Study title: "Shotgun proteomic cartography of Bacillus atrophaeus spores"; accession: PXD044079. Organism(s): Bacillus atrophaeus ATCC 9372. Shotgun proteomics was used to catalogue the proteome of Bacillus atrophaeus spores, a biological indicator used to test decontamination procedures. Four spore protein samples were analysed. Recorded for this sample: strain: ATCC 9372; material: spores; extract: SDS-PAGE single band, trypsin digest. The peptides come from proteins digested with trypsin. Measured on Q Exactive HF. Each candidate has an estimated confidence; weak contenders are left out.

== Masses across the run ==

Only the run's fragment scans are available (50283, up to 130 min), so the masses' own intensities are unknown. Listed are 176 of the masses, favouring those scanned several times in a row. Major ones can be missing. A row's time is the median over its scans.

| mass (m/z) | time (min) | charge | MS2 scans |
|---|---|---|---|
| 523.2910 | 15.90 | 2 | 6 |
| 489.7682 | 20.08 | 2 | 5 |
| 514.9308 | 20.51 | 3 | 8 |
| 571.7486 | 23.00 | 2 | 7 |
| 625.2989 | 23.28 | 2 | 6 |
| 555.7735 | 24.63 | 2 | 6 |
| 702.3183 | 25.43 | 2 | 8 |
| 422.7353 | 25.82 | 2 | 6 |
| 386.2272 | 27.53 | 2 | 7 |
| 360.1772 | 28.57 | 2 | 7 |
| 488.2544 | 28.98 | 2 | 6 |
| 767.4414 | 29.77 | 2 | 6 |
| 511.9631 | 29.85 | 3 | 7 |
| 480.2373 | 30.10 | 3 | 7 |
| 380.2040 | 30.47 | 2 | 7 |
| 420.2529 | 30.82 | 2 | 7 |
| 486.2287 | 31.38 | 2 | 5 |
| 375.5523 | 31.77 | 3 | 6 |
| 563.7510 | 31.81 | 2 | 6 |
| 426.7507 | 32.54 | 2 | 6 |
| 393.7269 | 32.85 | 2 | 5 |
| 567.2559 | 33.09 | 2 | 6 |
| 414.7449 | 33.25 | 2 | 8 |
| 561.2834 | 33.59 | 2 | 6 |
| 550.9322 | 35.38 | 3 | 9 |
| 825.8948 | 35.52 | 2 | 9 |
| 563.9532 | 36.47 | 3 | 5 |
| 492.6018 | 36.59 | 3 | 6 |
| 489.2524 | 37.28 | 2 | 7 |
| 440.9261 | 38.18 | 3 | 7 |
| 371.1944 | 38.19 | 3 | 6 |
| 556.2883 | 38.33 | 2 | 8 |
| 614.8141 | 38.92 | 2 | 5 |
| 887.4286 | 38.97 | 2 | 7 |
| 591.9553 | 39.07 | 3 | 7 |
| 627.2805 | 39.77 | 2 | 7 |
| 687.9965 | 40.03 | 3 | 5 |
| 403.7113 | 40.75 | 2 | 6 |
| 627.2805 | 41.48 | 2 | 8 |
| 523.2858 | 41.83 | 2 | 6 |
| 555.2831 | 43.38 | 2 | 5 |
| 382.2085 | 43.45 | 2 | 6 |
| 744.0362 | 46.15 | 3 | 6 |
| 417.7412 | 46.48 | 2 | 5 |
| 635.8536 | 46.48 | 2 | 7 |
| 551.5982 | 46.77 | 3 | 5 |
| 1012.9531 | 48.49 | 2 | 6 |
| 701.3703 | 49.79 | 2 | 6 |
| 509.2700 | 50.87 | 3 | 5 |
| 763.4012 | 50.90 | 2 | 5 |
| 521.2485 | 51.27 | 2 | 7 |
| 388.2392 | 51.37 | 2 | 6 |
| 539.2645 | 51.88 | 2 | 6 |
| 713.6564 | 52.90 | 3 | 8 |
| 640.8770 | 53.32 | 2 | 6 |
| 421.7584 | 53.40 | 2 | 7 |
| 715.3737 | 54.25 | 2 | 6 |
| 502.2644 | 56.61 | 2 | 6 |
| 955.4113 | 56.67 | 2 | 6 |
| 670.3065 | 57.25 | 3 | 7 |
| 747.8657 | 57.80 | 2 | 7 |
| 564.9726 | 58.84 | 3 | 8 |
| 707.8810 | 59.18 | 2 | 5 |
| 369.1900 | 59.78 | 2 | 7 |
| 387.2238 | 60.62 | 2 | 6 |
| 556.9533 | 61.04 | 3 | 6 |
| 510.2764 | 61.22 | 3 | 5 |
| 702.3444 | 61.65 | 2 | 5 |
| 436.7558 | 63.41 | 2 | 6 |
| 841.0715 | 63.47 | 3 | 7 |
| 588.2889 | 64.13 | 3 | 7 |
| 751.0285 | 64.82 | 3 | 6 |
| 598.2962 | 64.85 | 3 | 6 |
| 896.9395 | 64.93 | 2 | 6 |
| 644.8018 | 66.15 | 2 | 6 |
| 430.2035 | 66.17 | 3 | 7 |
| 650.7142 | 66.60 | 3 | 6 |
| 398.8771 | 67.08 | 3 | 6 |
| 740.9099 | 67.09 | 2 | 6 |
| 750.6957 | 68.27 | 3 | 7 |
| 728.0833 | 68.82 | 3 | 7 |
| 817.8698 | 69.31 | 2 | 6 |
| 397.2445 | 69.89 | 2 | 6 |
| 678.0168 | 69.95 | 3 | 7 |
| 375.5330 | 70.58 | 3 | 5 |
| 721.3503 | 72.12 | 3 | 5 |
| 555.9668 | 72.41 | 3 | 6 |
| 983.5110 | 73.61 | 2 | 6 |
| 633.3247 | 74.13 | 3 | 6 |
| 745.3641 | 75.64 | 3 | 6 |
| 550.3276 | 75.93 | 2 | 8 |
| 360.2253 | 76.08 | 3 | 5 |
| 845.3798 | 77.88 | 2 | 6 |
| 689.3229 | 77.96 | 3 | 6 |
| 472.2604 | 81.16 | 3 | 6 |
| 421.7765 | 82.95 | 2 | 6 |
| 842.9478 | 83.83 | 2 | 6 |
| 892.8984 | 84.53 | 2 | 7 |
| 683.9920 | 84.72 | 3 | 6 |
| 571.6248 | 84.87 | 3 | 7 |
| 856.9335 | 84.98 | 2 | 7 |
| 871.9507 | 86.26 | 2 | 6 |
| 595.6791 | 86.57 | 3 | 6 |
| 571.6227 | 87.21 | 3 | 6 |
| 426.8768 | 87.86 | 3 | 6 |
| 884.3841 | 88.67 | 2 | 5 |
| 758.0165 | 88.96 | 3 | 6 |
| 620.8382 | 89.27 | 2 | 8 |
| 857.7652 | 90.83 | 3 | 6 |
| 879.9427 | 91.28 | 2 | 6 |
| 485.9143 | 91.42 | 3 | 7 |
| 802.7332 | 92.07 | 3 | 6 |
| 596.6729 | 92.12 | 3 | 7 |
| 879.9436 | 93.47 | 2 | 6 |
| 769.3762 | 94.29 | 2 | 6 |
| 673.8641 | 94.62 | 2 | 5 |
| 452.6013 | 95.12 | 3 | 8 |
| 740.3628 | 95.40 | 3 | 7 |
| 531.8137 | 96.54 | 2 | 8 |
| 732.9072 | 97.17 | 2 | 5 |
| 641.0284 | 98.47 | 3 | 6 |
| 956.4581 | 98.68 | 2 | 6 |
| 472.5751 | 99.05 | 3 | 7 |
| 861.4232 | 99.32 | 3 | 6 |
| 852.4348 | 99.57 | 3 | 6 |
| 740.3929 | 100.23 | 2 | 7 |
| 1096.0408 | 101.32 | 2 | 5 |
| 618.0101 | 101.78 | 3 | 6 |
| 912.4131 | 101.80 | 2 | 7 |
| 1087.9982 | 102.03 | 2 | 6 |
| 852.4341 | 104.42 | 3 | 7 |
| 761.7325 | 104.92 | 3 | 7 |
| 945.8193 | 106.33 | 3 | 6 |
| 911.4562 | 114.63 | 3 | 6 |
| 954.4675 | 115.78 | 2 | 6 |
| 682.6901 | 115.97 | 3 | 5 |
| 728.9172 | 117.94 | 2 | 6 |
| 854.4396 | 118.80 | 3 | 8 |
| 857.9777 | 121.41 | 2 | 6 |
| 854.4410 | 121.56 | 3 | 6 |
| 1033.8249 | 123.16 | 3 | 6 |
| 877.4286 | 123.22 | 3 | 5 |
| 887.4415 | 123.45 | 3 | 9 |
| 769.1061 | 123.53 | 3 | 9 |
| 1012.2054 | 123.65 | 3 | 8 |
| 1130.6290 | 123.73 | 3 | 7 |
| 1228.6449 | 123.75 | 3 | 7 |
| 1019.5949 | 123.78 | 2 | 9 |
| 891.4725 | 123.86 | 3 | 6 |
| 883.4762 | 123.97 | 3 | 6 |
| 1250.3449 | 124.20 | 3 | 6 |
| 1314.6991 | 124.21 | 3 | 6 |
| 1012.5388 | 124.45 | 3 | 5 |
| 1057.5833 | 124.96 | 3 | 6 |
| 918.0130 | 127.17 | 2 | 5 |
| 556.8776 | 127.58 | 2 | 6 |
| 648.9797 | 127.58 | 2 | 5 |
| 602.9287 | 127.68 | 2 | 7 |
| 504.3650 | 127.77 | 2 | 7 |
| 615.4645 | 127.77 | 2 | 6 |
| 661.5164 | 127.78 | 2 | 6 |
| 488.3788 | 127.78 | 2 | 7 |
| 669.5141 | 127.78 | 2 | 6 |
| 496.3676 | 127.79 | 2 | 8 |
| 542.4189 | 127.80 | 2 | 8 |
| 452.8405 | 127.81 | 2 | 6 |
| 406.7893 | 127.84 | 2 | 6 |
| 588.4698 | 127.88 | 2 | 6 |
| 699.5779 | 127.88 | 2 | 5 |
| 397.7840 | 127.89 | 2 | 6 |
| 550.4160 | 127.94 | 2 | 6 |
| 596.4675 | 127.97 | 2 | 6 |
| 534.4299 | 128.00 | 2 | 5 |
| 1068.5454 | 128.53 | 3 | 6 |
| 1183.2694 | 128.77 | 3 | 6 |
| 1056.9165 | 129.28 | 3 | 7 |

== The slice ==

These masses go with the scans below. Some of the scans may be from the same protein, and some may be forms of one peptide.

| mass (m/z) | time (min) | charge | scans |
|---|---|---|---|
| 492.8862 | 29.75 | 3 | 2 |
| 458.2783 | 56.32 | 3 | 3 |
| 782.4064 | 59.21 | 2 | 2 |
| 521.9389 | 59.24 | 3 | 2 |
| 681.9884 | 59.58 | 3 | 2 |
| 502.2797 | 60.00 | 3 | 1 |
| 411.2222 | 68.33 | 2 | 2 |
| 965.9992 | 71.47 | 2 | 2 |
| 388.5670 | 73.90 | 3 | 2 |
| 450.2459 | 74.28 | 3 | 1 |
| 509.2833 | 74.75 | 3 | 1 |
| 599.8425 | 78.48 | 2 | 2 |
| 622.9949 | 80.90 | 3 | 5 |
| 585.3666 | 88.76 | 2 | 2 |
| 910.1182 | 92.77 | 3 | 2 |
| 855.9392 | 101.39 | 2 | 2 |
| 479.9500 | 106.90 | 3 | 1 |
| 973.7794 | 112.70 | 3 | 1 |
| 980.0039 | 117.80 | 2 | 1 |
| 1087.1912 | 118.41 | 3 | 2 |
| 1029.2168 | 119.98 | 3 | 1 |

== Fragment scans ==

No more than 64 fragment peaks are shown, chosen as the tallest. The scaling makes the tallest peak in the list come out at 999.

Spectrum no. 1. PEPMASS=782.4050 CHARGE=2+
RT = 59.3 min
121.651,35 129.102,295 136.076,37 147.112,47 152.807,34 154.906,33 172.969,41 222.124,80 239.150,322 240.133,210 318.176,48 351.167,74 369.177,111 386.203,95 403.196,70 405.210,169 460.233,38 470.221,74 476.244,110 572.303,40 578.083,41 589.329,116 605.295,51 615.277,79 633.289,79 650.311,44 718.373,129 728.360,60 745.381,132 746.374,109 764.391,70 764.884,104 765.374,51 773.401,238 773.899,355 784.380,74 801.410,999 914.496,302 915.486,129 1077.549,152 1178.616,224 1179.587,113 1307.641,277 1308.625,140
Suggested sequence: QKETYLPDLASGNK
Est. probability: 99%
Protein: FAD dependent acyl-CoA dehydrogenase (BATR1942_14330, A0ABN3ZFG1)
Interpreted peaks:
y1	147.112
y3	318.176
y4	405.210
y5	476.244
y6	589.329
y8	801.410
y9	914.496
y10	1077.549
y11	1178.616
y12	1307.641
y13²⁺	718.373
b3	386.203
b5	650.311
y1-H2O	129.102
y6-NH3	572.303
y8-NH3	784.380
b2-H2O	239.150
b2-NH3	240.133
b3-NH3	369.177
b4-NH3	470.221
b5-NH3	633.289
b6-H2O	745.381
b6-NH3	746.374
prec-H2O²⁺	773.401
prec-NH3²⁺	773.899
imm. Y	136.076

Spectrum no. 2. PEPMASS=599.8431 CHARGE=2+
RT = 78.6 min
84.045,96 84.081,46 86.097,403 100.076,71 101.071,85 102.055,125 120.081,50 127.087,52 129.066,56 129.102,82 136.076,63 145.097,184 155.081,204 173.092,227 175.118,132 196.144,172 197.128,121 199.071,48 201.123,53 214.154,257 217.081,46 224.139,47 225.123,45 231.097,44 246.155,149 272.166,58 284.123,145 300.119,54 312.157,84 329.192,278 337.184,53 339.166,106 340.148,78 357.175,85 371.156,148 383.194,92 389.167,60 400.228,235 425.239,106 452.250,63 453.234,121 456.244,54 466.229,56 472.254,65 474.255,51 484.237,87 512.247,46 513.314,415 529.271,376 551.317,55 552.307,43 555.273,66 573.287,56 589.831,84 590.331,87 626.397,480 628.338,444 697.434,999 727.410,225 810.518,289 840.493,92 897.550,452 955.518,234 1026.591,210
Suggested sequence: ATESLAIIAGPR
Est. probability: 99%
Protein: Ca(2+)/H(+) antiporter (BATR1942_01570, A0ABM5LTV8)
Interpreted peaks:
y1	175.118
y3	329.192
y4	400.228
y5	513.314
y6	626.397
y7	697.434
y8	810.518
y9	897.550
y10	1026.591
b2	173.092
b4	389.167
b6	573.287
b2-H2O	155.081
b3-H2O	284.123
b4-H2O	371.156
b5-H2O	484.237
b6-H2O	555.273
a2	145.097
int. AG-CO	101.071
int. AG	129.066
int. ES-H2O	199.071
int. SL	201.123
int. ES	217.081
int. TE	231.097
imm. E-H2O	84.045
imm. L/I	86.097
imm. E	102.055
Likely also present: QIDLVVGPEAR [z=2] - y2 246.155, b3 357.175, y5 529.271, y6 628.338, y7 727.410, y8 840.493, y9 955.518

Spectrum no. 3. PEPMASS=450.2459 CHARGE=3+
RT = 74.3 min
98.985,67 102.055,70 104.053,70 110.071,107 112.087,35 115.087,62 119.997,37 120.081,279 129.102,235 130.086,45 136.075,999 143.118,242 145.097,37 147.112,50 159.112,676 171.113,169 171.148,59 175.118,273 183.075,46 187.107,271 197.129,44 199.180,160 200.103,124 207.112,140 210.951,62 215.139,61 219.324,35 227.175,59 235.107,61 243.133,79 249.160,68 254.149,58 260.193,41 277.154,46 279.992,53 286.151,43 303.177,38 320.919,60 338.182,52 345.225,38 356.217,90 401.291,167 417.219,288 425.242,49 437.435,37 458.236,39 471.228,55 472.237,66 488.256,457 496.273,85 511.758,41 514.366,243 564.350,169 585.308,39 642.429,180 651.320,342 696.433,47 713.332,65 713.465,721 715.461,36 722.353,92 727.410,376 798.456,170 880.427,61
Suggested sequence: IIELSAAYANQR
Est. probability: 99%
Protein: FAD dependent acyl-CoA dehydrogenase (BATR1942_14330, A0ABN3ZFG1)
Interpreted peaks:
y1	175.118
y2	303.177
y3	417.219
y4	488.256
y5	651.320
y6	722.353
y8	880.427
b2	227.175
b3	356.217
y2-NH3	286.151
y4-NH3	471.228
a2	199.180
imm. E	102.055
imm. R-NH3	112.087
imm. Y	136.075

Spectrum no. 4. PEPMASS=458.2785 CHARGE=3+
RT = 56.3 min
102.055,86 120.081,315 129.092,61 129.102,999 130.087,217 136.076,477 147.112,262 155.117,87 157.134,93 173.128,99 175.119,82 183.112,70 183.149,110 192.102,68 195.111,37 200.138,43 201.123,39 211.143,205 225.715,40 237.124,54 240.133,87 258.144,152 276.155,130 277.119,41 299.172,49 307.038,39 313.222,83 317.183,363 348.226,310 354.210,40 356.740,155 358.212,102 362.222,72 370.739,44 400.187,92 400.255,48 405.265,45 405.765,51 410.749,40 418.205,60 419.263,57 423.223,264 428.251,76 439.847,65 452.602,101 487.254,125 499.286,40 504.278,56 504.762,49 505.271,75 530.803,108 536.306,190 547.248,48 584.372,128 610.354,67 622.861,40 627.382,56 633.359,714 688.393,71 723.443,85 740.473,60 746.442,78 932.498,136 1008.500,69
Suggested sequence: KAIKGELPLFEK
Est. probability: 99%
Protein: FAD dependent acyl-CoA dehydrogenase (BATR1942_14330, A0ABN3ZFG1)
Interpreted peaks:
y1	147.112
y2	276.155
y3	423.223
y4	536.306
y5	633.359
y5²⁺	317.183
y6	746.442
y8	932.498
y9²⁺	530.803
y11²⁺	622.861
b2	200.138
b3	313.222
b6	627.382
b7	740.473
b7²⁺	370.739
b8²⁺	419.263
y1-H2O	129.102
y1-NH3	130.087
y2-H2O	258.144
b2-NH3	183.112
b6-NH3	610.354
b7-NH3	723.443
b7-NH3²⁺	362.222
b8-NH3²⁺	410.749
prec-NH3³⁺	452.602
int. LP-CO	183.149
int. LP	211.143
int. FE	277.119
int. PLF	358.212
int. IKGE	428.251
int. PLFE	487.254
imm. E	102.055
imm. F	120.081

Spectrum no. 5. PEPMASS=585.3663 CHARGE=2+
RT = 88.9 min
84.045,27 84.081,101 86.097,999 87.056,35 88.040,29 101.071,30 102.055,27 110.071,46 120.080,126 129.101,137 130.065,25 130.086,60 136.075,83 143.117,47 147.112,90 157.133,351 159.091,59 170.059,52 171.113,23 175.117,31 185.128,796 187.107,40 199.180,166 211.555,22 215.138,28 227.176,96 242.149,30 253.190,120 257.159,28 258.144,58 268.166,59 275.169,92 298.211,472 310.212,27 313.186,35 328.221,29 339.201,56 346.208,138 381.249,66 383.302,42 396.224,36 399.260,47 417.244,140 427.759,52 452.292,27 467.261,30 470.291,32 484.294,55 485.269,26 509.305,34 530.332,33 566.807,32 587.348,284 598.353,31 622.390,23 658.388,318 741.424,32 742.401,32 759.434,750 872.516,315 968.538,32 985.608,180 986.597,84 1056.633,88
Suggested sequence: IALLTAGLAAQK
Est. probability: 99%
Protein: FAD dependent acyl-CoA dehydrogenase (BATR1942_14330, A0ABN3ZFG1)
Interpreted peaks:
y1	147.112
y2	275.169
y3	346.208
y4	417.244
y5	530.332
y6	587.348
y7	658.388
y8	759.434
y9	872.516
y10	985.608
y11	1056.633
b2	185.128
b3	298.211
y1-H2O	129.101
y1-NH3	130.086
y2-H2O	257.159
y2-NH3	258.144
y8-H2O	741.424
y8-NH3	742.401
y9-H2O²⁺	427.759
y10-H2O²⁺	484.294
b7-H2O	622.390
a2	157.133
int. GL-CO	143.117
int. GL	171.113
int. LL-CO	199.180
int. LT	215.138
int. LL	227.176
int. AGL	242.149
int. LLT-H2O	310.212
int. AGLA	313.186
int. LLT	328.221
int. ALLT	399.260
imm. Q-NH3	84.045
imm. K-NH3	84.081
imm. L/I	86.097
imm. Q	101.071

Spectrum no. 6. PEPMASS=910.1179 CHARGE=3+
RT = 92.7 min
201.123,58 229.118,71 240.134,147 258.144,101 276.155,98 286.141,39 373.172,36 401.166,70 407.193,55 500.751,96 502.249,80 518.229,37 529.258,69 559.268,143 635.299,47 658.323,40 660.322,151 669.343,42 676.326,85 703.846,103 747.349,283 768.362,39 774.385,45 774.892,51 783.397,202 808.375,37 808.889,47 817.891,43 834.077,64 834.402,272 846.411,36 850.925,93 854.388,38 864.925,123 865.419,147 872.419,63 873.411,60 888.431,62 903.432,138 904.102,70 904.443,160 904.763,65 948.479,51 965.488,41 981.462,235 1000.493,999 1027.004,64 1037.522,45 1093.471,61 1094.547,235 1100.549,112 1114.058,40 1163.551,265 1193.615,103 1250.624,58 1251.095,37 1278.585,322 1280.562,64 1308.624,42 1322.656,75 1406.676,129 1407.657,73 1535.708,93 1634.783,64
Suggested sequence: IDGDKFSAFIVEKDYPGVSTGPEEK
Est. probability: 99%
Protein: FAD dependent acyl-CoA dehydrogenase (BATR1942_14330, A0ABN3ZFG1)
Interpreted peaks:
y2	276.155
y4	502.249
y5	559.268
y6	660.322
y7	747.349
y8	846.411
y9	903.432
y10	1000.493
y10²⁺	500.751
y11	1163.551
y12	1278.585
y13	1406.676
y13²⁺	703.846
y14	1535.708
y14²⁺	768.362
y15	1634.783
y15²⁺	817.891
y19²⁺	1027.004
y20²⁺	1100.549
y23²⁺	1250.624
y23³⁺	834.077
y24³⁺	872.419
b2	229.118
b3	286.141
b4	401.166
b5	529.258
b6	676.326
b8	834.402
b9	981.462
b10	1094.547
b11	1193.615
b12	1322.656
b14²⁺	783.397
b15²⁺	864.925
b21²⁺	1114.058
y15-H2O²⁺	808.889
y16-H2O²⁺	865.419
b6-H2O	658.323
b7-H2O²⁺	373.172
b14-H2O²⁺	774.385
b14-NH3²⁺	774.892
a2	201.123
a3	258.144
prec-H2O³⁺	904.102
prec-NH3³⁺	904.443
int. KDY	407.193

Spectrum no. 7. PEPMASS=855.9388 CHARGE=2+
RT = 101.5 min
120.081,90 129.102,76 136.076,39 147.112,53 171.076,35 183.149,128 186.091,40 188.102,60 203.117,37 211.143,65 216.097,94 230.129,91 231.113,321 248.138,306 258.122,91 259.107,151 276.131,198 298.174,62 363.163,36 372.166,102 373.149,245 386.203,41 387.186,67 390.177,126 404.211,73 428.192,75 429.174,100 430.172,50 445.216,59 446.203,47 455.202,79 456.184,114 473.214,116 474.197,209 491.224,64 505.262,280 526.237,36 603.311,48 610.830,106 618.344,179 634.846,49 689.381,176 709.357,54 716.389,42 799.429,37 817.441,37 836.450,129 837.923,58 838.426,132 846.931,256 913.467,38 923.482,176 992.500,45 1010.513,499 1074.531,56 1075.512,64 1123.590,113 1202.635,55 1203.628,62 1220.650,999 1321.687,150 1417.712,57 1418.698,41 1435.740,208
Suggested sequence: QFNTPISSFALTQEK
Est. probability: 99%
Protein: FAD dependent acyl-CoA dehydrogenase (BATR1942_14330, A0ABN3ZFG1)
Interpreted peaks:
y1	147.112
y3	404.211
y4	505.262
y5	618.344
y6	689.381
y7	836.450
y8	923.482
y9	1010.513
y10	1123.590
y11	1220.650
y11²⁺	610.830
y12	1321.687
b2	276.131
b3	390.177
b4	491.224
y1-H2O	129.102
y3-H2O	386.203
y3-NH3	387.186
y9-H2O	992.500
y11-H2O	1202.635
y11-NH3	1203.628
b2-H2O	258.122
b2-NH3	259.107
b3-H2O	372.166
b3-NH3	373.149
b4-H2O	473.214
b4-NH3	474.197
b10-H2O	1075.512
b13-H2O	1417.712
b13-NH3	1418.698
a2	248.138
prec-H2O²⁺	846.931
int. PI-CO	183.149
int. NT-CO	188.102
int. PI	211.143
int. NT	216.097
int. PIS	298.174
int. FNT	363.163
int. PISSFA	603.311
imm. F	120.081

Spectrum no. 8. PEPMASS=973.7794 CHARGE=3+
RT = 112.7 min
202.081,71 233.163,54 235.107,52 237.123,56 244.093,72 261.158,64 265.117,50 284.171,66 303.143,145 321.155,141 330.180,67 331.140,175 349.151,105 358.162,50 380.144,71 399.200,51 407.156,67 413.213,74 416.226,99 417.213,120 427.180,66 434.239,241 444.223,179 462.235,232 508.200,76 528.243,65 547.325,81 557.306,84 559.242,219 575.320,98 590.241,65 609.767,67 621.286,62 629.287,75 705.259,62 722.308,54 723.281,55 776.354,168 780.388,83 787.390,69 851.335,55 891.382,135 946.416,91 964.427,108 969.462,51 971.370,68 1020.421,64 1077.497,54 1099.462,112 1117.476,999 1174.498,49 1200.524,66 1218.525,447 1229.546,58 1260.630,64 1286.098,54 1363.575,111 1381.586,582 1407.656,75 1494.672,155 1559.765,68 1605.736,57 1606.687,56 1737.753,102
Suggested sequence: GGSFLIEDVTYDQIYTPEDFTDEHK
Est. probability: 99%
Protein: FAD dependent acyl-CoA dehydrogenase (BATR1942_14330, A0ABN3ZFG1)
Interpreted peaks:
y2	284.171
y3	413.213
y4	528.243
y5	629.287
y6	776.354
y7	891.382
y8	1020.421
y9	1117.476
y9²⁺	559.242
y10	1218.525
y10²⁺	609.767
y11	1381.586
y12	1494.672
y14	1737.753
y20²⁺	1229.546
y21²⁺	1286.098
b3	202.081
b4	349.151
b5	462.235
b6	575.320
y9-H2O	1099.462
y10-H2O	1200.524
y11-H2O	1363.575
b4-H2O	331.140
b5-H2O	444.223
b6-H2O	557.306
a4	321.155
a5	434.239
a6	547.325
int. FL-CO	233.163
int. SF	235.107
int. TY-CO	237.123
int. DQ	244.093
int. FL	261.158
int. TY	265.117
int. IED	358.162
int. TYD	380.144
int. YDQ	407.156
int. TYDQ	508.200
int. PEDFT	590.241

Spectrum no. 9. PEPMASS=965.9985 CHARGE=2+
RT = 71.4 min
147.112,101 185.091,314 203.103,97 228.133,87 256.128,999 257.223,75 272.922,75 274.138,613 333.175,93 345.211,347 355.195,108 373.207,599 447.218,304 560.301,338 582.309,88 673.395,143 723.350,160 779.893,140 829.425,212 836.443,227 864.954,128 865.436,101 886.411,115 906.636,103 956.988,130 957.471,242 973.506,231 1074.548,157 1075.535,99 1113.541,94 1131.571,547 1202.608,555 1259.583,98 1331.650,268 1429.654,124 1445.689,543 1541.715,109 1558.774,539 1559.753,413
Suggested sequence: TTAVLNEAGTHYILNGEK
Est. probability: 99%
Protein: FAD dependent acyl-CoA dehydrogenase (BATR1942_14330, A0ABN3ZFG1)
Interpreted peaks:
y1	147.112
y3	333.175
y4	447.218
y5	560.301
y7	836.443
y8	973.506
y9	1074.548
y10	1131.571
y11	1202.608
y12	1331.650
y13	1445.689
y13²⁺	723.350
y14	1558.774
y14²⁺	779.893
y15²⁺	829.425
y16²⁺	864.954
b2	203.103
b3	274.138
b4	373.207
b2-H2O	185.091
b3-H2O	256.128
b4-H2O	355.195
a4	345.211
prec-H2O²⁺	956.988
prec-NH3²⁺	957.471
int. LN	228.133

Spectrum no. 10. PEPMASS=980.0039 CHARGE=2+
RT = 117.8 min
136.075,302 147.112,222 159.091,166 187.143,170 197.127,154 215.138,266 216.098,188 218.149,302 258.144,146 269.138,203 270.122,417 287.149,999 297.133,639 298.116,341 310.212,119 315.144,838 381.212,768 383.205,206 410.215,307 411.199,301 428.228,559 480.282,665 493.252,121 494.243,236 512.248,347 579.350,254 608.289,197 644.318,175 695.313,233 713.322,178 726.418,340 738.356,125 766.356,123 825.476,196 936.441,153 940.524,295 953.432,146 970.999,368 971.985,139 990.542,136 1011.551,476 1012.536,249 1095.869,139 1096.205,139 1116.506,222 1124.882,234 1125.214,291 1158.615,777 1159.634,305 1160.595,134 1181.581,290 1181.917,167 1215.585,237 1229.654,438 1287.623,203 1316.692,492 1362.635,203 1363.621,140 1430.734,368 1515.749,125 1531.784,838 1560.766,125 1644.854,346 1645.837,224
Suggested sequence: QWITNSAFADVFVVYAK
Est. probability: 99%
Protein: FAD dependent acyl-CoA dehydrogenase (BATR1942_14330, A0ABN3ZFG1)
Interpreted peaks:
y1	147.112
y2	218.149
y3	381.212
y4	480.282
y5	579.350
y6	726.418
y7	825.476
y8	940.524
y9	1011.551
y10	1158.615
y11	1229.654
y12	1316.692
y13	1430.734
y14	1531.784
y15	1644.854
b2	315.144
b3	428.228
b2-H2O	297.133
b2-NH3	298.116
b3-H2O	410.215
b3-NH3	411.199
b4-NH3	512.248
b6-NH3	713.322
b10-H2O	1116.506
b11-H2O	1215.585
b12-H2O	1362.635
b12-NH3	1363.621
b14-H2O	1560.766
a2	287.149
prec-H2O²⁺	970.999
int. IT-CO	187.143
int. IT-H2O	197.127
int. IT	215.138
int. TN	216.098
imm. Y	136.075
imm. W	159.091

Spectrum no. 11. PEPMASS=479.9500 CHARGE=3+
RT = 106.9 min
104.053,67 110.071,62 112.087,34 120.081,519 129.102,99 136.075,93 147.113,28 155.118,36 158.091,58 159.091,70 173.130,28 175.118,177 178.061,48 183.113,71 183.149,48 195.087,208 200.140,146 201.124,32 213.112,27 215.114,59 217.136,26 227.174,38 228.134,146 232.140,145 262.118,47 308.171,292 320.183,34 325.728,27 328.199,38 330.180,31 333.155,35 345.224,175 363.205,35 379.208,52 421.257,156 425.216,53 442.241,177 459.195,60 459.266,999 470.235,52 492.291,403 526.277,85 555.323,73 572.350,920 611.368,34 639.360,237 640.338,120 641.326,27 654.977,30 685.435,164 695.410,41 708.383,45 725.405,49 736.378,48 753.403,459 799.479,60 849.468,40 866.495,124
Suggested sequence: GHIIAFNILNIGR
Est. probability: 99%
Protein: FAD dependent acyl-CoA dehydrogenase (BATR1942_14330, A0ABN3ZFG1)
Interpreted peaks:
y1	175.118
y2	232.140
y3	345.224
y4	459.266
y5	572.350
y6	685.435
y7	799.479
b2	195.087
b3	308.171
b4	421.257
b5	492.291
b6	639.360
b6²⁺	320.183
b7	753.403
b8	866.495
y1-NH3	158.091
y2-NH3	215.114
y3-NH3	328.199
y4-NH3	442.241
y5-NH3	555.323
b7-NH3	736.378
b8-NH3	849.468
a6	611.368
a7	725.405
int. NI-CO	200.140
int. II	227.174
int. NI	228.134
int. FN	262.118
int. AFN	333.155
imm. H	110.071
imm. R-NH3	112.087
imm. F	120.081

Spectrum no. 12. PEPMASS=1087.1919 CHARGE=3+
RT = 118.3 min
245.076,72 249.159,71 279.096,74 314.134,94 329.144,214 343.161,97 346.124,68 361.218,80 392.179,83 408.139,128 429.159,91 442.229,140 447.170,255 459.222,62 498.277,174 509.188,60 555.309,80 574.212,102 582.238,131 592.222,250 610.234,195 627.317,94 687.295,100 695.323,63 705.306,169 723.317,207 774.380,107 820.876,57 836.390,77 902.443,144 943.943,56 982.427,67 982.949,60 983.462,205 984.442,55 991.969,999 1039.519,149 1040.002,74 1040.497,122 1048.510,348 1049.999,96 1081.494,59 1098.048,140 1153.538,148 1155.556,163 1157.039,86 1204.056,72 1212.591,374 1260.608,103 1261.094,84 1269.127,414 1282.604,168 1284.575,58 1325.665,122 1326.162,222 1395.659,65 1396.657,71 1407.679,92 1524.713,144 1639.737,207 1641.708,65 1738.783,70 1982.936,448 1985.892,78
Suggested sequence: TTEDYIINDVLPFVDEIENHQFEHSVR
Est. probability: 99%
Protein: FAD dependent acyl-CoA dehydrogenase (BATR1942_14330, A0ABN3ZFG1)
Interpreted peaks:
y3	361.218
y4	498.277
y5	627.317
y6	774.380
y7	902.443
y8	1039.519
y9	1153.538
y10	1282.604
y11	1395.659
y12	1524.713
y13	1639.737
y14	1738.783
y16	1982.936
y16²⁺	991.969
y17²⁺	1048.510
y18²⁺	1098.048
y19²⁺	1155.556
y20²⁺	1212.591
y21²⁺	1269.127
y22²⁺	1325.665
b4	447.170
b5	610.234
b6	723.317
b7	836.390
y16-H2O²⁺	982.949
y16-NH3²⁺	983.462
y17-NH3²⁺	1040.002
y20-NH3²⁺	1204.056
b3-H2O	314.134
b4-H2O	429.159
b5-H2O	592.222
b6-H2O	705.306
b11-NH3	1260.608
a5	582.238
a6	695.323
prec-NH3³⁺	1081.494
int. ED	245.076
int. DY	279.096
int. NDV	329.144
int. IND	343.161
int. TED	346.124
int. DYI	392.179
int. EDY	408.139
int. INDV	442.229
int. PFVD	459.222
int. TEDY	509.188
y17-NH3²⁺ iso1	1040.497
y22²⁺ iso1	1326.162
y11 iso1	1396.657

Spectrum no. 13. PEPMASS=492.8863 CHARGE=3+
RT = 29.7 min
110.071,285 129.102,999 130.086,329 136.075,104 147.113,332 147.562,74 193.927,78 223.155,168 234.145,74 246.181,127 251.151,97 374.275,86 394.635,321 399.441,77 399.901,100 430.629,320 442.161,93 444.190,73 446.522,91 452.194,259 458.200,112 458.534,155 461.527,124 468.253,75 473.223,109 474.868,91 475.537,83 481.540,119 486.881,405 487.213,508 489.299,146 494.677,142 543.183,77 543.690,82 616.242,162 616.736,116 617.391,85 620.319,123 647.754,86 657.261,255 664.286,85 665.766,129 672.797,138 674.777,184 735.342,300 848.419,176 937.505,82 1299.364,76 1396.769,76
Suggested sequence: unknown

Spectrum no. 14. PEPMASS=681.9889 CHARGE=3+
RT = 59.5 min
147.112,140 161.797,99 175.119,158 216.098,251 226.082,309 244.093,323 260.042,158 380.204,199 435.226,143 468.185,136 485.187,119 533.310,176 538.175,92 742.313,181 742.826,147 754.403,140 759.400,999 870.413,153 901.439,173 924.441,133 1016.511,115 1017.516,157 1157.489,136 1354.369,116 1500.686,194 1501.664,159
Suggested sequence: NETAKPEEEEQPEWSLK
Est. probability: 90%
Protein: Ca(2+)/H(+) antiporter (BATR1942_01570, A0ABM5LTV8)
Interpreted peaks:
y1	147.112
y4	533.310
y6	759.400
y6²⁺	380.204
y8	1016.511
y12	1500.686
b2	244.093
b10	1157.489
y7-H2O²⁺	435.226
b2-H2O	226.082
a2	216.098
int. PEEE	485.187

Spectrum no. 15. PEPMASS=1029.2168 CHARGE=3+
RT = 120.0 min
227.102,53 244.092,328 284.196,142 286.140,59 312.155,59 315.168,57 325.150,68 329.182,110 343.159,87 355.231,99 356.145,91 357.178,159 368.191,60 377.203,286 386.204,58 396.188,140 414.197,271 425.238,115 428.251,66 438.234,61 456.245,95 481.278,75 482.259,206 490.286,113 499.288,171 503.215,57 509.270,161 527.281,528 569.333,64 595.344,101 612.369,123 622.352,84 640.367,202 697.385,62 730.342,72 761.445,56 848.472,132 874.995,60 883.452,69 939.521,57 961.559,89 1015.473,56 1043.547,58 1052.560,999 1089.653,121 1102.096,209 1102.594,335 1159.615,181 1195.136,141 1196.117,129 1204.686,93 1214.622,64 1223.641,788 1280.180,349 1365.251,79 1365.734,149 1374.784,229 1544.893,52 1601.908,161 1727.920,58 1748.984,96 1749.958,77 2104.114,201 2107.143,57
Suggested sequence: AGDLGLLGADVPEEFGGIGLDKISSALITEK
Est. probability: 99%
Protein: FAD dependent acyl-CoA dehydrogenase (BATR1942_14330, A0ABN3ZFG1)
Interpreted peaks:
y3	377.203
y4	490.286
y7	761.445
y8	848.472
y9	961.559
y9²⁺	481.278
y10	1089.653
y11	1204.686
y13	1374.784
y15	1544.893
y16	1601.908
y17	1748.984
y17²⁺	874.995
y18²⁺	939.521
y20	2104.114
y20²⁺	1052.560
y21²⁺	1102.096
y22²⁺	1159.615
y23²⁺	1195.136
y24²⁺	1223.641
y25²⁺	1280.180
y27²⁺	1365.251
b3	244.092
b4	357.178
b5	414.197
b6	527.281
b7	640.367
b8	697.385
b10	883.452
y20-H2O²⁺	1043.547
y24-H2O²⁺	1214.622
b5-H2O	396.188
b6-H2O	509.270
b7-H2O	622.352
a4	329.182
a5	386.204
a6	499.288
a7	612.369
int. PE	227.102
int. LGL	284.196
int. GDL	286.140
int. DVP	312.155
int. GDLG	343.159
int. PEE	356.145
int. PEEF	503.215
y21²⁺ iso1	1102.594

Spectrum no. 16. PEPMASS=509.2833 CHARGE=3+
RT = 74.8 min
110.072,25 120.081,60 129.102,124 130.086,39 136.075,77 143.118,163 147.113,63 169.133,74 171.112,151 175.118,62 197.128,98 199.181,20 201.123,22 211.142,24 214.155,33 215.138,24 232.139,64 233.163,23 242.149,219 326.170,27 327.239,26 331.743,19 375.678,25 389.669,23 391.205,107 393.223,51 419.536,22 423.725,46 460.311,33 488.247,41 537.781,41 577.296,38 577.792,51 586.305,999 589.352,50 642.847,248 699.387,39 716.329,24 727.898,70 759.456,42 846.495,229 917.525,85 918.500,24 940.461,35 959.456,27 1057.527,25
Suggested sequence: AGILPVEISEREGR
Est. probability: 99%
Protein: Isomerase (BATR1942_01800, A0ABN3Z5X2)
Interpreted peaks:
y1	175.118
y2	232.139
y7²⁺	423.725
y8²⁺	488.247
y9²⁺	537.781
y10²⁺	586.305
y11²⁺	642.847
y12²⁺	699.387
y13²⁺	727.898
b3	242.149
y6-NH3	716.329
y9-NH3	1057.527
y10-H2O²⁺	577.296
y10-NH3²⁺	577.792
a3	214.155
int. GI-CO	143.118
int. PV-CO	169.133
int. GI	171.112
int. PV	197.128
int. IS	201.123
int. LP	211.142
int. PVE	326.170

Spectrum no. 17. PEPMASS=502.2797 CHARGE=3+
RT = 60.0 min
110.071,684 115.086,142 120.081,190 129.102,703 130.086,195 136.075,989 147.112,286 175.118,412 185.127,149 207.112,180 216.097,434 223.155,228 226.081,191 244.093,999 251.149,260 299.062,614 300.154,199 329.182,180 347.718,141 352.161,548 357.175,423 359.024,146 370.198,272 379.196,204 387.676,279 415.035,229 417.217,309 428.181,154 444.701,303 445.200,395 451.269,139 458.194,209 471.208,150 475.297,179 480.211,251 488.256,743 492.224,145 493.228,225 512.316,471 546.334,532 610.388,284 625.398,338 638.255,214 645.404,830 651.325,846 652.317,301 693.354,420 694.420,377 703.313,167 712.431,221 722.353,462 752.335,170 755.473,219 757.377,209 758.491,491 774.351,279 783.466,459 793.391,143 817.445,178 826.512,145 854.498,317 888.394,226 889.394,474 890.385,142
Relative to scan 3, this peptide measures about 156.10 Da heavier. Shared peaks include that scan's y1, y3, y4 and y6. Moved by the same mass: that scan's b3 to 512.316 (b4 here).
Suggested sequence: RIIELSAAYANQR
Est. probability: 99%
Protein: FAD dependent acyl-CoA dehydrogenase (BATR1942_14330, A0ABN3ZFG1)
Interpreted peaks:
y1	175.118
y3	417.217
y4	488.256
y6	722.353
y7	793.391
b4	512.316
b5	625.398
b6	712.431
b7	783.466
b8	854.498
b6-H2O	694.420
b6-H2O²⁺	347.718
a7	755.473
a8	826.512
imm. Y	136.075

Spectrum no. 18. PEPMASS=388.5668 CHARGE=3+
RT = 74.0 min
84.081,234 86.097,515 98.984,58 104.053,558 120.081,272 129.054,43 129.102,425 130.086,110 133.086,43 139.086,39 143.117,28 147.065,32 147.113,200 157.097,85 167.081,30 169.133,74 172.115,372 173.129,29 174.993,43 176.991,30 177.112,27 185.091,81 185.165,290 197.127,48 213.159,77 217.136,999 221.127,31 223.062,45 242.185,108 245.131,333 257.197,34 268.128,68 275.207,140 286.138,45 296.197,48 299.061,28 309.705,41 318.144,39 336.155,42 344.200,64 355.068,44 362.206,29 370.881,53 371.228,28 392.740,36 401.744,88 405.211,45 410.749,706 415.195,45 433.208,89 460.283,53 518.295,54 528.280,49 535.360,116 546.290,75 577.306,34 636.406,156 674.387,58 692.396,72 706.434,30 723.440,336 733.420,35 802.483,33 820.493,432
Suggested sequence: MIVPSTFLKK
Est. probability: 99%
Protein: FAD dependent acyl-CoA dehydrogenase (BATR1942_14330, A0ABN3ZFG1)
Interpreted peaks:
y1	147.113
y2	275.207
y4	535.360
y5	636.406
y6	723.440
y7	820.493
y7²⁺	410.749
y8²⁺	460.283
b2	245.131
b3	344.200
b5	528.280
y1-H2O	129.102
y1-NH3	130.086
y2-H2O	257.197
y5-H2O²⁺	309.705
y7-H2O	802.483
y7-H2O²⁺	401.744
a2	217.136
int. PS-CO	157.097
int. PS-H2O	167.081
int. VP-CO	169.133
int. PS	185.091
int. IV-CO	185.165
int. VP	197.127
int. IV	213.159
int. LK	242.185
int. PST-H2O	268.128
int. PST	286.138
int. STF-H2O	318.144
int. STF	336.155
int. TFL	362.206
int. PSTF	433.208
int. PSTFL	546.290
int. PSTFLK	674.387
imm. K-NH3	84.081
imm. L/I	86.097
imm. M	104.053
imm. F	120.081

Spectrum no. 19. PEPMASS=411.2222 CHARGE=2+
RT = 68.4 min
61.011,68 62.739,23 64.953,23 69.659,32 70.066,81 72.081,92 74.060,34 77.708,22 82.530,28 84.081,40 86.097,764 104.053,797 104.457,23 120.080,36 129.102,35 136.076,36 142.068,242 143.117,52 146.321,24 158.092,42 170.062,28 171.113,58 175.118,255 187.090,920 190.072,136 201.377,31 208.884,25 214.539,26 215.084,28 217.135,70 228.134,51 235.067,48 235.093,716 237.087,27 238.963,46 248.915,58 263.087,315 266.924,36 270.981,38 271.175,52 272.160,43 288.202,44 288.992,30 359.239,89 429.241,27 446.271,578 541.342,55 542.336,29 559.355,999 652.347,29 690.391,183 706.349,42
Suggested sequence: MMLSALR
Est. probability: 99%
Protein: FAD dependent acyl-CoA dehydrogenase (BATR1942_14330, A0ABN3ZFG1)
Interpreted peaks:
y1	175.118
y2	288.202
y3	359.239
y4	446.271
y5	559.355
y6	690.391
b2	263.087
y1-NH3	158.092
y2-NH3	271.175
y4-NH3	429.241
y5-H2O	541.342
a2	235.093
int. LSA	272.160
imm. L/I	86.097
imm. M	104.053

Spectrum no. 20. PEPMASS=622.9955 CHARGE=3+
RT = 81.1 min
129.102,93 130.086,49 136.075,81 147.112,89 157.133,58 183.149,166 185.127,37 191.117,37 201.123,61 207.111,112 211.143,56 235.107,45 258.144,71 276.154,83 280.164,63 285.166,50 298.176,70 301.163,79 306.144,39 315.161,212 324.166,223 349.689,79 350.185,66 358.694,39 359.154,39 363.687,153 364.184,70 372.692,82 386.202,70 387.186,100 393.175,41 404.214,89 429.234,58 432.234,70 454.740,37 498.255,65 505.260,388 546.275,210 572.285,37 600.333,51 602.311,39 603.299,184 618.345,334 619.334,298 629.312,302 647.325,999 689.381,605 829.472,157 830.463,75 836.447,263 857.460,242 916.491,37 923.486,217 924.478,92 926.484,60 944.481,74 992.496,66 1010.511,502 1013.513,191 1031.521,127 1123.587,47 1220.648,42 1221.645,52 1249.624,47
Against scan 7, the neutral mass is about 156.10 Da heavier. Recurring here: scan 7's y4, y5, y6, y7, y8, y9, y10 and y11. Moved by the same mass: scan 7's b2 to 432.234 (b3 here), b3 to 546.275 (b4 here), b4 to 647.325 (b5 here).
Suggested sequence: RQFNTPISSFALTQEK
Est. probability: 99%
Protein: FAD dependent acyl-CoA dehydrogenase (BATR1942_14330, A0ABN3ZFG1)
Interpreted peaks:
y1	147.112
y2	276.154
y3	404.214
y4	505.260
y5	618.345
y6	689.381
y7	836.447
y8	923.486
y9	1010.511
y10	1123.587
y11	1220.648
b2	285.166
b3	432.234
b4	546.275
b5	647.325
b5²⁺	324.166
b6²⁺	372.692
b7	857.460
b7²⁺	429.234
b9	1031.521
b11	1249.624
y1-H2O	129.102
y1-NH3	130.086
y2-H2O	258.144
y3-H2O	386.202
y3-NH3	387.186
y5-H2O	600.333
y5-NH3²⁺	301.163
y9-H2O	992.496
y11-NH3²⁺	602.311
b5-H2O	629.312
b5-H2O²⁺	315.161
b6-H2O²⁺	363.687
b8-H2O	926.484
b9-H2O	1013.513
int. AL-CO	157.133
int. PI-CO	183.149
int. AL	185.127
int. IS	201.123
int. SF-CO	207.111
int. PI	211.143
int. SF	235.107
int. PIS-H2O	280.164
int. PIS	298.176
int. SFA	306.144
int. TQE	359.154
int. SSFA	393.175
y11 iso1	1221.645

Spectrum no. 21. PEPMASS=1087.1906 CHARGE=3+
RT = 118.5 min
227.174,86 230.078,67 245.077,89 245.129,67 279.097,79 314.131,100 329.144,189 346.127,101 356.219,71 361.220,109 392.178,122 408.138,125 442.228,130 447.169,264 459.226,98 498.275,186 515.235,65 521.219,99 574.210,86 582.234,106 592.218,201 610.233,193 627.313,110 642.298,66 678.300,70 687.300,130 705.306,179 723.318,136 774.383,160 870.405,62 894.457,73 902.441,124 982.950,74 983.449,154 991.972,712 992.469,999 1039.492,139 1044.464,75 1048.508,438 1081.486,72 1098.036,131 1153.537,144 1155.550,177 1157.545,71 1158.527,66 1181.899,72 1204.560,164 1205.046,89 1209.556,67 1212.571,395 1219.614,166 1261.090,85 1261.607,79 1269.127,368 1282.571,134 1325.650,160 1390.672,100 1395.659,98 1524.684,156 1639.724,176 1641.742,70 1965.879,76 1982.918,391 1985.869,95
The same precursor as scan 12 and at about the same time. The peaks in common include that scan's y16, y16²⁺, y17²⁺, y18²⁺, y19²⁺, y20²⁺, y21²⁺ and y22²⁺.
Suggested sequence: TTEDYIINDVLPFVDEIENHQFEHSVR
Est. probability: 99%
Protein: FAD dependent acyl-CoA dehydrogenase (BATR1942_14330, A0ABN3ZFG1)
Interpreted peaks:
y3	361.220
y4	498.275
y5	627.313
y6	774.383
y7	902.441
y8	1039.492
y9	1153.537
y10	1282.571
y11	1395.659
y12	1524.684
y13	1639.724
y16	1982.918
y16²⁺	991.972
y17²⁺	1048.508
y18²⁺	1098.036
y19²⁺	1155.550
y20²⁺	1212.571
y21²⁺	1269.127
y22²⁺	1325.650
b4	447.169
b5	610.233
b6	723.318
y16-NH3	1965.879
y16-H2O²⁺	982.950
y16-NH3²⁺	983.449
b3-H2O	314.131
b5-H2O	592.218
b6-H2O	705.306
a5	582.234
prec-NH3³⁺	1081.486
int. II	227.174
int. PF	245.129
int. DY	279.097
int. NDV	329.144
int. DYI	392.178
int. EDY	408.138
int. INDV	442.228
int. EDYI	521.219
y16²⁺ iso1	992.469

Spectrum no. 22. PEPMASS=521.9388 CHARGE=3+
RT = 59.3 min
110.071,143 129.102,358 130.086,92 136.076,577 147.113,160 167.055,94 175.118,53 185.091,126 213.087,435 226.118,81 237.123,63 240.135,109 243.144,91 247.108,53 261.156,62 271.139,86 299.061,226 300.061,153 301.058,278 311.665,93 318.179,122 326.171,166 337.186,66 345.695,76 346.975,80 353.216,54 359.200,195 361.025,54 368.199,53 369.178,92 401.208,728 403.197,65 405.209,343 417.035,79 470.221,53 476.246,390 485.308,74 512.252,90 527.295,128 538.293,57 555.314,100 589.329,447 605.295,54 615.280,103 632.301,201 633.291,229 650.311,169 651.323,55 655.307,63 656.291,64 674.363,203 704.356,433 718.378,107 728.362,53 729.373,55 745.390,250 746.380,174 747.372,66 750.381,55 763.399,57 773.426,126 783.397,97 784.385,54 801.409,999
The same neutral mass as scan 1, at another charge and at about the same time. Shared peaks include scan 1's b5, y1, y3, y4, y5, y6, y8 and y13²⁺.
Suggested sequence: QKETYLPDLASGNK
Est. probability: 99%
Protein: FAD dependent acyl-CoA dehydrogenase (BATR1942_14330, A0ABN3ZFG1)
Interpreted peaks:
y1	147.113
y2	261.156
y3	318.179
y4	405.209
y5	476.246
y6	589.329
y7	704.356
y8	801.409
y8²⁺	401.208
y13²⁺	718.378
b5	650.311
b6	763.399
y1-H2O	129.102
y1-NH3	130.086
y2-H2O	243.144
y8-H2O	783.397
y8-NH3	784.385
b2-NH3	240.135
b3-NH3	369.178
b3-NH3²⁺	185.091
b4-NH3	470.221
b5-H2O	632.301
b5-NH3	633.291
b6-H2O	745.390
int. PD	213.087
int. LPD	326.171
imm. Y	136.076
Likely also present: GGGVVFGPTPR [z=2] - y1 175.118, b4 271.139, y5 527.295, y6 674.363, y7 773.426

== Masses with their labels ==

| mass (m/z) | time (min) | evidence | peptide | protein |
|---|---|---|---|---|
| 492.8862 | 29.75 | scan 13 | no label | - |
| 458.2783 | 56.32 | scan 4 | KAIKGELPLFEK | FAD dependent acyl-CoA dehydrogenase (A0ABN3ZFG1) |
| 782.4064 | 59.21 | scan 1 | QKETYLPDLASGNK | FAD dependent acyl-CoA dehydrogenase (A0ABN3ZFG1) |
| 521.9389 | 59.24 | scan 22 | QKETYLPDLASGNK | FAD dependent acyl-CoA dehydrogenase (A0ABN3ZFG1) |
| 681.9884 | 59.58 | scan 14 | NETAKPEEEEQPEWSLK | Ca(2+)/H(+) antiporter (A0ABM5LTV8) |
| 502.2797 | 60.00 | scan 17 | RIIELSAAYANQR | FAD dependent acyl-CoA dehydrogenase (A0ABN3ZFG1) |
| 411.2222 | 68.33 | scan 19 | MMLSALR | FAD dependent acyl-CoA dehydrogenase (A0ABN3ZFG1) |
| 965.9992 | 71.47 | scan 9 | TTAVLNEAGTHYILNGEK | FAD dependent acyl-CoA dehydrogenase (A0ABN3ZFG1) |
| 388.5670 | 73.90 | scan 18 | MIVPSTFLKK | FAD dependent acyl-CoA dehydrogenase (A0ABN3ZFG1) |
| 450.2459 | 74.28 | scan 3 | IIELSAAYANQR | FAD dependent acyl-CoA dehydrogenase (A0ABN3ZFG1) |
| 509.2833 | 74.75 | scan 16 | AGILPVEISEREGR | Isomerase (A0ABN3Z5X2) |
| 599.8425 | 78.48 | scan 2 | ATESLAIIAGPR | Ca(2+)/H(+) antiporter (A0ABM5LTV8) |
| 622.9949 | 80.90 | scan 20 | RQFNTPISSFALTQEK | FAD dependent acyl-CoA dehydrogenase (A0ABN3ZFG1) |
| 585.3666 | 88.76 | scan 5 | IALLTAGLAAQK | FAD dependent acyl-CoA dehydrogenase (A0ABN3ZFG1) |
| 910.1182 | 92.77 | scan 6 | IDGDKFSAFIVEKDYPGVSTGPEEK | FAD dependent acyl-CoA dehydrogenase (A0ABN3ZFG1) |
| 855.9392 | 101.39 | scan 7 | QFNTPISSFALTQEK | FAD dependent acyl-CoA dehydrogenase (A0ABN3ZFG1) |
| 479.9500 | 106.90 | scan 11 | GHIIAFNILNIGR | FAD dependent acyl-CoA dehydrogenase (A0ABN3ZFG1) |
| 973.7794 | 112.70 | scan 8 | GGSFLIEDVTYDQIYTPEDFTDEHK | FAD dependent acyl-CoA dehydrogenase (A0ABN3ZFG1) |
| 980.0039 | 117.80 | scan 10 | QWITNSAFADVFVVYAK | FAD dependent acyl-CoA dehydrogenase (A0ABN3ZFG1) |
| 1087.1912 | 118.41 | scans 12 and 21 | TTEDYIINDVLPFVDEIENHQFEHSVR | FAD dependent acyl-CoA dehydrogenase (A0ABN3ZFG1) |
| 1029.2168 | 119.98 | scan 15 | AGDLGLLGADVPEEFGGIGLDKISSALITEK | FAD dependent acyl-CoA dehydrogenase (A0ABN3ZFG1) |

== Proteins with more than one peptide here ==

- Scans 1, 3, 4, 5, 6, 7, 8, 9, 10, 11, 12, 15, 17, 18, 19, 20, 21 and 22: 16 peptides of FAD dependent acyl-CoA dehydrogenase (BATR1942_14330, A0ABN3ZFG1). These scans cover residues 11-35, 40-66, 71-101, 131-144, 164-223, 254-266, 279-307, 413-433, 467-478 and 559-565 of its 594 residues.
- Scans 2 and 14: 2 peptides of Ca(2+)/H(+) antiporter (BATR1942_01570, A0ABM5LTV8). These scans cover residues 47-58 and 189-205 of its 352 residues.